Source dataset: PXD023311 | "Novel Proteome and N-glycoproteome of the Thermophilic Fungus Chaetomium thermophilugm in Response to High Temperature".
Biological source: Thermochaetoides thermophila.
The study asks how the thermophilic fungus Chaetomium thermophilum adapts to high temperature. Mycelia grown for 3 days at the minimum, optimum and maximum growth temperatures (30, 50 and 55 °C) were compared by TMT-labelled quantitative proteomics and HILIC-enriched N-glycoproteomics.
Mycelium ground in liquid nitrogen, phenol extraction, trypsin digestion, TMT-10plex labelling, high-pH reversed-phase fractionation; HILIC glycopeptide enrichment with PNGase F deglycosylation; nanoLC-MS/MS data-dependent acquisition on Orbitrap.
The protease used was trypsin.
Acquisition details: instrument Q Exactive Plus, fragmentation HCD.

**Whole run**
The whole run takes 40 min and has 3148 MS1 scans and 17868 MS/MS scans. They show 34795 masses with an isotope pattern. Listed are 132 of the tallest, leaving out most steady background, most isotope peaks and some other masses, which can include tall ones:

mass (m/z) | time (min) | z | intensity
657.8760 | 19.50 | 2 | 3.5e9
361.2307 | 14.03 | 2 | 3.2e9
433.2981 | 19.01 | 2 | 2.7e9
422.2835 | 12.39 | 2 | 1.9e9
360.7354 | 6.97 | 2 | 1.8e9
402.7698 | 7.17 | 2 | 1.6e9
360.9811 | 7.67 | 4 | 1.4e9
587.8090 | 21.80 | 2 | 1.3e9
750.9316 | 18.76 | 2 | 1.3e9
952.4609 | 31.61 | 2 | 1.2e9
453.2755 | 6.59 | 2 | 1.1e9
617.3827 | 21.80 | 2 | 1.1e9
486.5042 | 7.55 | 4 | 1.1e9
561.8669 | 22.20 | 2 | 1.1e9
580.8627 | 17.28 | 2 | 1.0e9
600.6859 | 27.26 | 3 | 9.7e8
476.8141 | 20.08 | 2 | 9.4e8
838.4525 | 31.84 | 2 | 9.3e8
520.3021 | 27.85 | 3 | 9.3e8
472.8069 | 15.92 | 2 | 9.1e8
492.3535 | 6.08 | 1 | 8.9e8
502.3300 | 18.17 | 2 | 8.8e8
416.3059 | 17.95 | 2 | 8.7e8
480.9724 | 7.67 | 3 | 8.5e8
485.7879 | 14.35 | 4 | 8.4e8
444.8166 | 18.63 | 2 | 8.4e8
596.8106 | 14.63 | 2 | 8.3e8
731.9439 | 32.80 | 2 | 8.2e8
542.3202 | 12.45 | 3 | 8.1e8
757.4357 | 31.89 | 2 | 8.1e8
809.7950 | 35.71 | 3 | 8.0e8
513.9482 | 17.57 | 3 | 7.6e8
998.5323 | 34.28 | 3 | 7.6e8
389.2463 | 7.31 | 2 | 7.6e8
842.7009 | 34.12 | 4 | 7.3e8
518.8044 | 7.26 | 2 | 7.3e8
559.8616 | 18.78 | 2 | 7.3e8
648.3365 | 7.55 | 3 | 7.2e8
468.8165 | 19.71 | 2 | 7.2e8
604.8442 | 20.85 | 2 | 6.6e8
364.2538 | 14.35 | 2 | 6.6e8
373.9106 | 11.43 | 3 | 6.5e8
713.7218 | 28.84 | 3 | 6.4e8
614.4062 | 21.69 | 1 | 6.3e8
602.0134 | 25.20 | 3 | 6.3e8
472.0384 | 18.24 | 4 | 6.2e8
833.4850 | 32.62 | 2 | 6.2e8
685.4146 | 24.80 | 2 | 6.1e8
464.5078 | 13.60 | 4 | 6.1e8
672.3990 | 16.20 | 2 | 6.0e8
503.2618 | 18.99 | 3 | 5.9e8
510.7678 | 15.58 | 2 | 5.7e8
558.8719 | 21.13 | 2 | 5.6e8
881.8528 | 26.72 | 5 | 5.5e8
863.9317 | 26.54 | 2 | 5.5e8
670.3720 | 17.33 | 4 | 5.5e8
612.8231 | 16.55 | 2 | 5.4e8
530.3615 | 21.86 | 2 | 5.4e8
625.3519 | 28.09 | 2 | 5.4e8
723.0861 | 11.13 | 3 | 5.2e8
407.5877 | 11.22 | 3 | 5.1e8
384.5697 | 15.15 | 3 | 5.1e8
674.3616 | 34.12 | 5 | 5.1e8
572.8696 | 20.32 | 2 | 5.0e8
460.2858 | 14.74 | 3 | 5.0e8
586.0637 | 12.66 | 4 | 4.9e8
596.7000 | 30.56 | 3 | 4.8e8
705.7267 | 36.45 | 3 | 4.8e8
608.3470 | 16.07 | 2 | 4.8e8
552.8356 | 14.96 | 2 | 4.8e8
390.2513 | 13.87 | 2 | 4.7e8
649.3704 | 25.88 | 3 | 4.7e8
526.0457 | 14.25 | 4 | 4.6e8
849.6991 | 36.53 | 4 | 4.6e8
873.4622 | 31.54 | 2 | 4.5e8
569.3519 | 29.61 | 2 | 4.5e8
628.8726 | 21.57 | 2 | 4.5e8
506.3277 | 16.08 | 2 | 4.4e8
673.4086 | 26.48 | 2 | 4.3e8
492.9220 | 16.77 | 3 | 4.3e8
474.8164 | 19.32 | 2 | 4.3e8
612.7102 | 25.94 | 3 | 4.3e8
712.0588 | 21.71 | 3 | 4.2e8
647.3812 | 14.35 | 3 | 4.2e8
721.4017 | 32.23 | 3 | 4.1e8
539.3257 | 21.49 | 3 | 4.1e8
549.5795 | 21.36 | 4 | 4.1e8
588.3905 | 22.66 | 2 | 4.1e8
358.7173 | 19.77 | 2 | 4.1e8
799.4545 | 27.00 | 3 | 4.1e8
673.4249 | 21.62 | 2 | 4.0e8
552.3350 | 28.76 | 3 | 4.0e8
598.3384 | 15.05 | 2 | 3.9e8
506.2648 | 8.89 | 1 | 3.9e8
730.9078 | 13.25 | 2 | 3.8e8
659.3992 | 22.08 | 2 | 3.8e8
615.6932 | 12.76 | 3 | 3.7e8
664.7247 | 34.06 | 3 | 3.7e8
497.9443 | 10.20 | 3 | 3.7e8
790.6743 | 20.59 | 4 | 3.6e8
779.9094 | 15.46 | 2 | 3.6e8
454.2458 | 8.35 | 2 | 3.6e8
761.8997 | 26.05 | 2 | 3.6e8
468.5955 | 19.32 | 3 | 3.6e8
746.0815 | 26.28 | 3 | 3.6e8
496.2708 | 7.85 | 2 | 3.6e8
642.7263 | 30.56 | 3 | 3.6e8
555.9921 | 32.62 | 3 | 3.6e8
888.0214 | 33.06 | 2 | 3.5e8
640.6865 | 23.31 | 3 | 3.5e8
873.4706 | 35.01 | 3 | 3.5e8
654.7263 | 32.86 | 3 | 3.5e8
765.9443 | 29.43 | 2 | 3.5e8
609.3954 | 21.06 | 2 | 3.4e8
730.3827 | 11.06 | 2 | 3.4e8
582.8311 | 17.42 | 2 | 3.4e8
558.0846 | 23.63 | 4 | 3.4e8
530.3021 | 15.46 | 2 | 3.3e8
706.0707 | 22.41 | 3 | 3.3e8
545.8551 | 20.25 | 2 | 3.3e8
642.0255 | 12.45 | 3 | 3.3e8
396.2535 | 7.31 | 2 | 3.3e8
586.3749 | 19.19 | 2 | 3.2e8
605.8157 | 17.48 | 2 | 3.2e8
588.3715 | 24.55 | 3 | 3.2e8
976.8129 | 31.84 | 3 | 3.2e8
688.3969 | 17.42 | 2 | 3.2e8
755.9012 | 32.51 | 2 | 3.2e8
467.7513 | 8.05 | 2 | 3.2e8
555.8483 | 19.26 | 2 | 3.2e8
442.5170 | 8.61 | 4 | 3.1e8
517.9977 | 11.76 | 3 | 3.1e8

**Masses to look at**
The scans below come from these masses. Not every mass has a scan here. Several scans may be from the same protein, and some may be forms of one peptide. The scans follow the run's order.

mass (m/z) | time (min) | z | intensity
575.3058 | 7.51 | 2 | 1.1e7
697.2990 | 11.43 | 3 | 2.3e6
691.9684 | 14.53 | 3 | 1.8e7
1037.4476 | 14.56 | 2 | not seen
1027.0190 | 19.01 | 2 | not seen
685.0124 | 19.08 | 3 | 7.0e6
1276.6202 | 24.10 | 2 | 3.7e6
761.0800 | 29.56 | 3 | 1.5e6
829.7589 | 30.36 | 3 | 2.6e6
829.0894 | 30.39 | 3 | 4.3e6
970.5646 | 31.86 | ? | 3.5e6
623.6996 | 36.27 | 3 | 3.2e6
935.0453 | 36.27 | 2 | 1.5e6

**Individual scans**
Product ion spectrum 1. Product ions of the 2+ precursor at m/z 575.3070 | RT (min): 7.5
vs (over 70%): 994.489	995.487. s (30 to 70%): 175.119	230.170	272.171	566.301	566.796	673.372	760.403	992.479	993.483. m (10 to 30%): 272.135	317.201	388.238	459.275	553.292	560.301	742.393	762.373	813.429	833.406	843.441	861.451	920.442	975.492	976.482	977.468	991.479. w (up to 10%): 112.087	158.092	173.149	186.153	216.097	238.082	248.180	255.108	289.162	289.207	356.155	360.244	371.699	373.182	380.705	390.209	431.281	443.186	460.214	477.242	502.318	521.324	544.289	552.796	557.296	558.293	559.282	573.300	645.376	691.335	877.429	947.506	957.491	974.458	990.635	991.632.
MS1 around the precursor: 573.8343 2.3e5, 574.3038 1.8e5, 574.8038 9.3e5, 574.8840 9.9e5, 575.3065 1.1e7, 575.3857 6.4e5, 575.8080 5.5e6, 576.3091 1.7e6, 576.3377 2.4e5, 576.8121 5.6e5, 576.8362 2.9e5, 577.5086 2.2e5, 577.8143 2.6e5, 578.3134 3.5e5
Call: [TMT6plex]-SAADVSTNR
Probability: 99%
From: 1,3-beta-glucanosyltransferase (CTHT_0035460, G0S6S8, Chaetomium thermophilum)
Explained peaks: y1 175.119 | y2 289.162 | y3 390.209 | y4 477.242 | y6 691.335 | y7 762.373 | y8 833.406 | b1 317.201 | b2 388.238 | b3 459.275 | b5 673.372 | b6 760.403 | b7 861.451 | b8 975.492 | y1-NH3 158.092 | y2-NH3 272.135 | y3-NH3 373.182 | y4-NH3 460.214 | y5-H2O 558.293 | y5-NH3 559.282 | b6-H2O 742.393 | b7-H2O 843.441 | b8-H2O 957.491 | a1 289.207 | a2 360.244 | a3 431.281 | a5 645.376 | parent-H2O 2+ 566.301 | parent-NH3 2+ 566.796 | internal-TN 216.097 | immonium R-NH3 112.087 | tag ion 230.170

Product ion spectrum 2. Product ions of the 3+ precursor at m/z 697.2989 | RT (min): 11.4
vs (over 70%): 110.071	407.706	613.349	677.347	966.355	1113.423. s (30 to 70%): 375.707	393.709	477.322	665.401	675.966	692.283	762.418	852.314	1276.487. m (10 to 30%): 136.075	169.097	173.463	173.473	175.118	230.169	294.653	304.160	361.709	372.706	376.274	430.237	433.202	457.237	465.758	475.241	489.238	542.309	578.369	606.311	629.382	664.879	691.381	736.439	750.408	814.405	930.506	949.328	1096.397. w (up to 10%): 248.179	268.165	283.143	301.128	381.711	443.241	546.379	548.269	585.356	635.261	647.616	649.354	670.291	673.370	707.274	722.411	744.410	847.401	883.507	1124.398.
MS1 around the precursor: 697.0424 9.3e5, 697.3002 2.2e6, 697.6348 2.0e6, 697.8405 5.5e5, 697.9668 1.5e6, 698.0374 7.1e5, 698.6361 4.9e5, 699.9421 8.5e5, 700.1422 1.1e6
Call: [TMT6plex]-M[Oxidation]QTAHYFNC[Carbamidomethyl]GSDEER
Probability: 99%
From: 1,3-beta-glucanosyltransferase (CTHT_0035460, G0S6S8, Chaetomium thermophilum)
Explained peaks: y1 175.118 | y2 304.160 | y3 433.202 | y5 635.261 | y6 692.283 | y7 852.314 | y8 966.355 | y9 1113.423 | y10 1276.487 | y11 2+ 707.274 | b3 606.311 | b4 677.347 | b5 814.405 | b5 2+ 407.706 | b6 2+ 489.238 | y8-NH3 949.328 | y9-NH3 1096.397 | b3-CH4SO 542.309 | b4-CH4SO 613.349 | b5-CH4SO 750.408 | a4 649.354 | parent-CH4SO 3+ 675.966 | internal-HY 301.128 | immonium H 110.071 | immonium Y 136.075 | tag ion 230.169

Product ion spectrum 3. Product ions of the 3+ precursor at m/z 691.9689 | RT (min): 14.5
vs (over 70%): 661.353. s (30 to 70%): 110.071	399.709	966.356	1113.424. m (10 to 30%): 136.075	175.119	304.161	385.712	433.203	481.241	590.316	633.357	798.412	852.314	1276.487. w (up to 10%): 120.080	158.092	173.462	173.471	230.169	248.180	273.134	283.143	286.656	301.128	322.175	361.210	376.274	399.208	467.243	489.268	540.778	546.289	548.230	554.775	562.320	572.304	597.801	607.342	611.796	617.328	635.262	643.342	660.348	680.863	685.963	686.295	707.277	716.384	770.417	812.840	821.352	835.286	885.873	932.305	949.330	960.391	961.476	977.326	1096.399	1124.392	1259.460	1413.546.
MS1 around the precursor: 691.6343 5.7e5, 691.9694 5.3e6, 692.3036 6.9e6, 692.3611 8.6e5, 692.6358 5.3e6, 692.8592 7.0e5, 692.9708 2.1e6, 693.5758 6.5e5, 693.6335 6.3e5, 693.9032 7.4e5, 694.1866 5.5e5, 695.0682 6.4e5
Compared with scan 2, the neutral mass is about 15.99 Da lighter. Shared peaks include that scan's y2, y3, y5, y7, y8, y9, y10 and y11 2+. Moved by the same mass, divided by the ion's charge: that scan's b3 to 590.316, b4 to 661.353, b5 to 798.412, b5 2+ to 399.709, b6 2+ to 481.241.
Call: [TMT6plex]-MQTAHYFNC[Carbamidomethyl]GSDEER
Probability: 99%
From: 1,3-beta-glucanosyltransferase (CTHT_0035460, G0S6S8, Chaetomium thermophilum)
Explained peaks: y1 175.119 | y2 304.161 | y3 433.203 | y4 548.230 | y5 635.262 | y7 852.314 | y8 966.356 | y9 1113.424 | y10 1276.487 | y11 1413.546 | y11 2+ 707.277 | b1 361.210 | b2 489.268 | b3 590.316 | b4 661.353 | b5 798.412 | b5 2+ 399.709 | b6 961.476 | b6 2+ 481.241 | b7 2+ 554.775 | b8 2+ 611.796 | b12 2+ 821.352 | b13 2+ 885.873 | y1-NH3 158.092 | y7-NH3 835.286 | y8-NH3 949.330 | y9-NH3 1096.399 | y10-NH3 1259.460 | b3-H2O 572.304 | b4-H2O 643.342 | b12-NH3 2+ 812.840 | a3 562.320 | a4 633.357 | a5 770.417 | parent-H2O 3+ 685.963 | parent-NH3 3+ 686.295 | internal-HY-CO 273.134 | internal-HY 301.128 | immonium H 110.071 | immonium F 120.080 | immonium Y 136.075 | tag ion 230.169

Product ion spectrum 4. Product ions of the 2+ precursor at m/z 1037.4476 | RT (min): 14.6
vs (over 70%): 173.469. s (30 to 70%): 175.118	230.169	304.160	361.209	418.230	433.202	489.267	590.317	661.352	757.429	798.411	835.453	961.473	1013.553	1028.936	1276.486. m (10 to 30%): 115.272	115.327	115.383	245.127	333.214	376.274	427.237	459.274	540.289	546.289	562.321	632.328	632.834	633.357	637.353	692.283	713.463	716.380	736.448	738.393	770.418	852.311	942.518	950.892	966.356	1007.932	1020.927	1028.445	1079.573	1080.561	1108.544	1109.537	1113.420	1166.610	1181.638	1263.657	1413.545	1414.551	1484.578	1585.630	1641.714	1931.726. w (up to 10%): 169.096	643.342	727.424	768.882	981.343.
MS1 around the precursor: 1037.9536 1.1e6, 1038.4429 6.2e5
The same neutral mass as scan 3, at another charge and at about the same time. The peaks in common include scan 3's y1, y2, y3, y7, y8, y9, y10 and y11.
Call: [TMT6plex]-MQTAHYFNC[Carbamidomethyl]GSDEER
Probability: 99%
From: 1,3-beta-glucanosyltransferase (CTHT_0035460, G0S6S8, Chaetomium thermophilum)
Explained peaks: y1 175.118 | y2 304.160 | y3 433.202 | y6 692.283 | y7 852.311 | y8 966.356 | y9 1113.420 | y10 1276.486 | y11 1413.545 | y12 1484.578 | y13 1585.630 | b1 361.209 | b2 489.267 | b3 590.317 | b4 661.352 | b5 798.411 | b6 961.473 | b7 1108.544 | b4-H2O 643.342 | a1 333.214 | a3 562.321 | a4 633.357 | a5 770.418 | parent-H2O 2+ 1028.445 | parent-NH3 2+ 1028.936 | tag ion 230.169 | b7 isotope 1109.537 | y11 isotope 1414.551

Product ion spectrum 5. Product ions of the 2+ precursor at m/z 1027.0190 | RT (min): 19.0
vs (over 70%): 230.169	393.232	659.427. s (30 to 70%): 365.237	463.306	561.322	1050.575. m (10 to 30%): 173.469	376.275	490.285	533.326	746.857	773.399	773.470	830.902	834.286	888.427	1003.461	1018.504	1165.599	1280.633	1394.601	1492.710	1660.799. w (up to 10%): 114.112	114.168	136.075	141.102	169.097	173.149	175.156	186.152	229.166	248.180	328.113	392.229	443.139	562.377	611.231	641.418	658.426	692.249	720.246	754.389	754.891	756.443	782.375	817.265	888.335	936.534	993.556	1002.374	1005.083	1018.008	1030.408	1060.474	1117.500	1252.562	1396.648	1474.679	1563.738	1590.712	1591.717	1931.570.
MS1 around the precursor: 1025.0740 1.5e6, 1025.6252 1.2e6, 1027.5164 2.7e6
Call: [TMT6plex]-YPAPDDDGGYNPVSK[TMT6plex]
Probability: 99%
From: 1,3-beta-glucanosyltransferase (CTHT_0035460, G0S6S8, Chaetomium thermophilum)
Explained peaks: y1 376.275 | y2 463.306 | y3 562.377 | y4 659.427 | y5 773.470 | y6 936.534 | y7 993.556 | y8 1050.575 | y9 1165.599 | y10 1280.633 | y12 1492.710 | y12 2+ 746.857 | y13 1563.738 | y13 2+ 782.375 | y14 1660.799 | y14 2+ 830.902 | b1 393.232 | b2 490.285 | b3 561.322 | b5 773.399 | b6 888.427 | b7 1003.461 | b8 1060.474 | b9 1117.500 | b11 1394.601 | b13 1590.712 | y4-H2O 641.418 | y5-NH3 756.443 | a1 365.237 | a3 533.326 | parent-H2O 2+ 1018.008 | parent-NH3 2+ 1018.504 | internal-PA-CO 141.102 | internal-PA 169.097 | internal-PDD 328.113 | internal-PDDD 443.139 | internal-PAPDDD 611.231 | immonium Y 136.075 | tag ion 230.169 | b13 isotope 1591.717

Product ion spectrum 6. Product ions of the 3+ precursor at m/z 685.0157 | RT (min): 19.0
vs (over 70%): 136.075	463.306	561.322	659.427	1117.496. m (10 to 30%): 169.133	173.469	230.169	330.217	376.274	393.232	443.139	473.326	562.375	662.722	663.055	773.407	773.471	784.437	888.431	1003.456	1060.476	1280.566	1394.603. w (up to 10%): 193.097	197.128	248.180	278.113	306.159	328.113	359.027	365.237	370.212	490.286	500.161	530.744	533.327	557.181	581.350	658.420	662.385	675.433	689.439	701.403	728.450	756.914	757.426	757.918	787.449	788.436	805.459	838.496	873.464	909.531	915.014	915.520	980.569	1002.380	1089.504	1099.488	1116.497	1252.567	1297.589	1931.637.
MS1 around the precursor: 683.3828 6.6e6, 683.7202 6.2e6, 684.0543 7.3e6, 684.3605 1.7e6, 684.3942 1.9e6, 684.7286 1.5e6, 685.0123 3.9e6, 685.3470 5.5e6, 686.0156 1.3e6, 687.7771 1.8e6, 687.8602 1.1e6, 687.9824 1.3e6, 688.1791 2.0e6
Same neutral mass as scan 5, at another charge and at about the same time. The peaks in common include that scan's b8, b9, b11, y1, y2, y3, y4 and y5.
Call: [TMT6plex]-YPAPDDDGGYNPVSK[TMT6plex]
Probability: 99%
From: 1,3-beta-glucanosyltransferase (CTHT_0035460, G0S6S8, Chaetomium thermophilum)
Explained peaks: y1 376.274 | y2 463.306 | y3 562.375 | y4 659.427 | y4 2+ 330.217 | y5 773.471 | b1 393.232 | b2 490.286 | b3 561.322 | b5 773.407 | b6 888.431 | b7 1003.456 | b8 1060.476 | b9 1117.496 | b10 1280.566 | b11 1394.603 | b9-H2O 1099.488 | a1 365.237 | a3 533.327 | a9 1089.504 | a10 1252.567 | internal-PV-CO 169.133 | internal-PV 197.128 | internal-YN 278.113 | internal-PDD 328.113 | internal-PDDD 443.139 | internal-PDDDG 500.161 | internal-PDDDGG 557.181 | immonium Y 136.075 | tag ion 230.169

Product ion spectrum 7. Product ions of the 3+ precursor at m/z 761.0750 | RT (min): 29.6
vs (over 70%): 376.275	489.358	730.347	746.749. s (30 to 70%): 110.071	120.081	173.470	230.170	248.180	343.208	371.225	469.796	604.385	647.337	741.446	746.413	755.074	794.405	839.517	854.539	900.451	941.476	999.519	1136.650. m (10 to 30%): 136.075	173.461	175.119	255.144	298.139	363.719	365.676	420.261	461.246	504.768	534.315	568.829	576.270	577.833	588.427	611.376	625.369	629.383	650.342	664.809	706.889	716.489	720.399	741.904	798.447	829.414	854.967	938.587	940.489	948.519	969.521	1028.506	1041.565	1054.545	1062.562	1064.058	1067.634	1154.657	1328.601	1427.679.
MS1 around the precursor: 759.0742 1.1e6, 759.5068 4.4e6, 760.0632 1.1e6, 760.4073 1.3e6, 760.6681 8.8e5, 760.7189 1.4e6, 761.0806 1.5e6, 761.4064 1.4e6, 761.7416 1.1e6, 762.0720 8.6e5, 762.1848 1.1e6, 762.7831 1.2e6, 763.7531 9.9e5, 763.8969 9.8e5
Call: [TMT6plex]-NTMAFFSGNEVIHDLK[TMT6plex]
Probability: 99%
From: 1,3-beta-glucanosyltransferase (CTHT_0035460, G0S6S8, Chaetomium thermophilum)
Explained peaks: y1 376.275 | y2 489.358 | y3 604.385 | y4 741.446 | y4 2+ 371.225 | b4 647.337 | b5 794.405 | b6 941.476 | b7 1028.506 | b10 1328.601 | b11 1427.679 | parent-H2O 3+ 755.074 | immonium H 110.071 | immonium F 120.081 | tag ion 230.170

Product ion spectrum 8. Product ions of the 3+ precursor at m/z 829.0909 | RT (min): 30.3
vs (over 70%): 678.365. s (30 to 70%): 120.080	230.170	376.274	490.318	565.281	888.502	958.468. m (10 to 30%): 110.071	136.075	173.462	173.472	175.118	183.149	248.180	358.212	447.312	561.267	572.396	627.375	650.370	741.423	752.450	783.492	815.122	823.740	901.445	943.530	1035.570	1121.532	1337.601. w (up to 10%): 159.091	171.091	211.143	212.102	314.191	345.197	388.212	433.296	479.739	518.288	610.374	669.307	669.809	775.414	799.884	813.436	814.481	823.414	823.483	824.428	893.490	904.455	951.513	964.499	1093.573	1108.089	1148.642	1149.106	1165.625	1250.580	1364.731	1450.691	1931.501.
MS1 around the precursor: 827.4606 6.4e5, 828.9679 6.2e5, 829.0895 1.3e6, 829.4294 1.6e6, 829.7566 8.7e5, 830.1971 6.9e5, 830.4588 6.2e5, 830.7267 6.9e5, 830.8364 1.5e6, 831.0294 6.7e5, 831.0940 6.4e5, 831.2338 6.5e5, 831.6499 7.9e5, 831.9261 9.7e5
Call: [TMT6plex]-DYGIPIFLSEYGC[Carbamidomethyl]NHNK[TMT6plex]
Probability: 99%
From: 1,3-beta-glucanosyltransferase (CTHT_0035460, G0S6S8, Chaetomium thermophilum)
Explained peaks: y1 376.274 | y2 490.318 | y3 627.375 | y3 2+ 314.191 | y4 741.423 | y5 901.445 | y6 958.468 | y6 2+ 479.739 | y7 1121.532 | y7 2+ 561.267 | y8 1250.580 | y9 1337.601 | y9 2+ 669.307 | y10 1450.691 | y13 2+ 904.455 | b1 345.197 | b3 565.281 | b4 678.365 | b5 775.414 | b6 888.502 | b7 1035.570 | b8 1148.642 | b10 1364.731 | a4 650.370 | parent-NH3 3+ 823.414 | internal-IP-CO 183.149 | internal-IP 211.143 | internal-PIF 358.212 | immonium H 110.071 | immonium F 120.080 | immonium Y 136.075 | tag ion 230.170 | y9 2+ isotope 669.809

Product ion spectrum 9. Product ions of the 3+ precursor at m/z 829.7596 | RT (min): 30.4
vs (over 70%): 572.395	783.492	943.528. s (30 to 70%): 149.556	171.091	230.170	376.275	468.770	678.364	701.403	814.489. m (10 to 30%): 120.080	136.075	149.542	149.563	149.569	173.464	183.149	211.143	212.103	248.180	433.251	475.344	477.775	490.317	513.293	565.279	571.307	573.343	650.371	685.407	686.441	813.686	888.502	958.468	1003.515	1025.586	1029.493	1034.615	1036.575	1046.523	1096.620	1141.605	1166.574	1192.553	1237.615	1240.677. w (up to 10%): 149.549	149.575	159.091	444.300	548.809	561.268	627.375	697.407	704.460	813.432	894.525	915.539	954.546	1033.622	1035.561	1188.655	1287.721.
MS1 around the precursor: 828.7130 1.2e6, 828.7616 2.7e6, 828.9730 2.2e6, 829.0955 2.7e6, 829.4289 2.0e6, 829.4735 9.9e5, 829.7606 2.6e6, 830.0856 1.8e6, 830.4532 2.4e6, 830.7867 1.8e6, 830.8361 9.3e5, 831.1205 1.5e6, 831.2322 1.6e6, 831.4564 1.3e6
Call: [TMT6plex]-DYGIPIFLSEYGC[Carbamidomethyl]NHNK[TMT6plex] at M+2
Probability: 99%
From: 1,3-beta-glucanosyltransferase (CTHT_0035460, G0S6S8, Chaetomium thermophilum)
Explained peaks: y1 376.275 | y2 490.317 | y3 627.375 | y6 958.468 | y7 2+ 561.268 | b3 565.279 | b4 678.364 | b6 888.502 | b7 1035.561 | a4 650.371 | immonium F 120.080 | immonium Y 136.075 | tag ion 230.170

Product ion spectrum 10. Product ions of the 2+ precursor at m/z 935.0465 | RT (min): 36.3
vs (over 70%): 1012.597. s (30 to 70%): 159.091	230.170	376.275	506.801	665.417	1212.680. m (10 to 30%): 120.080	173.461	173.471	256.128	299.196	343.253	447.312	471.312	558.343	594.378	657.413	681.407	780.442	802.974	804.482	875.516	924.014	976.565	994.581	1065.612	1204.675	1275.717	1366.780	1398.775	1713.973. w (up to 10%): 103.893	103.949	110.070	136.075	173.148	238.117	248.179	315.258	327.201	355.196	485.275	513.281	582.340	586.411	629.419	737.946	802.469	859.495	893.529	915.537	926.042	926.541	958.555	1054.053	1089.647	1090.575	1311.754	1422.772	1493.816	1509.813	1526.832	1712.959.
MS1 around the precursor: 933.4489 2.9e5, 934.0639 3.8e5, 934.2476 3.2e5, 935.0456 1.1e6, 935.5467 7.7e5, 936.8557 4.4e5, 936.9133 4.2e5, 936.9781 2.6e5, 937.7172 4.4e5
Call: [TMT6plex]-LQSVFATIDAFAK[TMT6plex]
Probability: 99%
From: 1,3-beta-glucanosyltransferase (CTHT_0035460, G0S6S8, Chaetomium thermophilum)
Explained peaks: y1 376.275 | y2 447.312 | y3 594.378 | y4 665.417 | y5 780.442 | y6 893.529 | y7 994.581 | y8 1065.612 | y9 1212.680 | y10 1311.754 | y11 1398.775 | y12 1526.832 | b1 343.253 | b2 471.312 | b3 558.343 | b4 657.413 | b5 804.482 | b6 875.516 | b7 976.565 | b8 1089.647 | b9 1204.675 | b10 1275.717 | b11 1422.772 | b12 1493.816 | y12-NH3 1509.813 | b7-H2O 958.555 | a1 315.258 | a4 629.419 | parent-H2O 2+ 926.042 | parent-NH3 2+ 926.541 | immonium F 120.080 | tag ion 230.170

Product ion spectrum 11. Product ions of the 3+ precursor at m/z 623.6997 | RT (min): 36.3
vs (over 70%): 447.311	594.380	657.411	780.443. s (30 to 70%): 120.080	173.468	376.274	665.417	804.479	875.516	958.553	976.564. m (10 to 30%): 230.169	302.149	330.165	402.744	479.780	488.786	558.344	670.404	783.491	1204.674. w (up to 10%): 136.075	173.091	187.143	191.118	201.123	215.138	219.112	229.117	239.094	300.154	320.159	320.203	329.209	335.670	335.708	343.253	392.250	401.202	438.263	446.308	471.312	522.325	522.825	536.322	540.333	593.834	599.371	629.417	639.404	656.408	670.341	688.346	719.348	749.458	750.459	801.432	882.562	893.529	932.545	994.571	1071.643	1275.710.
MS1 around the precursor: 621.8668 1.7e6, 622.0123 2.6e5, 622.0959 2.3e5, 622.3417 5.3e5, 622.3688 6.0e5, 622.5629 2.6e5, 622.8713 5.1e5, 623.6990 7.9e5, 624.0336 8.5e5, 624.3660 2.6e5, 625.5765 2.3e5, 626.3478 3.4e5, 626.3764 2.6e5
The same neutral mass as scan 10, in a different charge state and at about the same time. The peaks in common include that scan's b10, y1, y2, y3, y4, y5, y6 and y7.
Call: [TMT6plex]-LQSVFATIDAFAK[TMT6plex]
Probability: 99%
From: 1,3-beta-glucanosyltransferase (CTHT_0035460, G0S6S8, Chaetomium thermophilum)
Explained peaks: y1 376.274 | y2 447.311 | y3 594.380 | y4 665.417 | y5 780.443 | y6 893.529 | y7 994.571 | b1 343.253 | b2 471.312 | b3 558.344 | b4 657.411 | b5 804.479 | b6 875.516 | b7 976.564 | b9 1204.674 | b10 1275.710 | y6-H2O 2+ 438.263 | y7-H2O 2+ 488.786 | b3-H2O 540.333 | b4-H2O 639.404 | b7-H2O 958.553 | b8-H2O 1071.643 | a4 629.417 | internal-AT 173.091 | internal-TI-CO 187.143 | internal-FA-CO 191.118 | internal-ID-CO 201.123 | internal-TI 215.138 | internal-FA 219.112 | internal-ID 229.117 | internal-IDA 300.154 | internal-FAT-H2O 302.149 | internal-FAT 320.159 | internal-TID 330.165 | internal-ATID 401.202 | immonium F 120.080 | tag ion 230.169

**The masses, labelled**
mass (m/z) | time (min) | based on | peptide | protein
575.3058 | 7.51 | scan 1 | [TMT6plex]-SAADVSTNR | 1,3-beta-glucanosyltransferase (G0S6S8)
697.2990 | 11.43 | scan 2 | [TMT6plex]-M[Oxidation]QTAHYFNC[Carbamidomethyl]GSDEER | 1,3-beta-glucanosyltransferase (G0S6S8)
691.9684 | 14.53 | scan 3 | [TMT6plex]-MQTAHYFNC[Carbamidomethyl]GSDEER | 1,3-beta-glucanosyltransferase (G0S6S8)
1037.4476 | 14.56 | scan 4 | [TMT6plex]-MQTAHYFNC[Carbamidomethyl]GSDEER | 1,3-beta-glucanosyltransferase (G0S6S8)
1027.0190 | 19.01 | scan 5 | [TMT6plex]-YPAPDDDGGYNPVSK[TMT6plex] | 1,3-beta-glucanosyltransferase (G0S6S8)
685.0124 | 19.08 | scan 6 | [TMT6plex]-YPAPDDDGGYNPVSK[TMT6plex] | 1,3-beta-glucanosyltransferase (G0S6S8)
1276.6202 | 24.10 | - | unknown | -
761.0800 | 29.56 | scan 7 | [TMT6plex]-NTMAFFSGNEVIHDLK[TMT6plex] | 1,3-beta-glucanosyltransferase (G0S6S8)
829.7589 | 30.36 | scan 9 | [TMT6plex]-DYGIPIFLSEYGC[Carbamidomethyl]NHNK[TMT6plex] at M+2 | 1,3-beta-glucanosyltransferase (G0S6S8)
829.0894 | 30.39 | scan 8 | [TMT6plex]-DYGIPIFLSEYGC[Carbamidomethyl]NHNK[TMT6plex] | 1,3-beta-glucanosyltransferase (G0S6S8)
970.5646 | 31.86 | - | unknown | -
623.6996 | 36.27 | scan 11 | [TMT6plex]-LQSVFATIDAFAK[TMT6plex] | 1,3-beta-glucanosyltransferase (G0S6S8)
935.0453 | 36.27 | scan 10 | [TMT6plex]-LQSVFATIDAFAK[TMT6plex] | 1,3-beta-glucanosyltransferase (G0S6S8)

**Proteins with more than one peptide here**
- Scans 1, 2, 3, 4, 5, 6, 7, 8, 9, 10 and 11: 6 peptides of 1,3-beta-glucanosyltransferase (CTHT_0035460, G0S6S8, Chaetomium thermophilum). These scans cover residues 139-151, 154-169, 202-225, 255-271 and 339-353 of its 453 residues.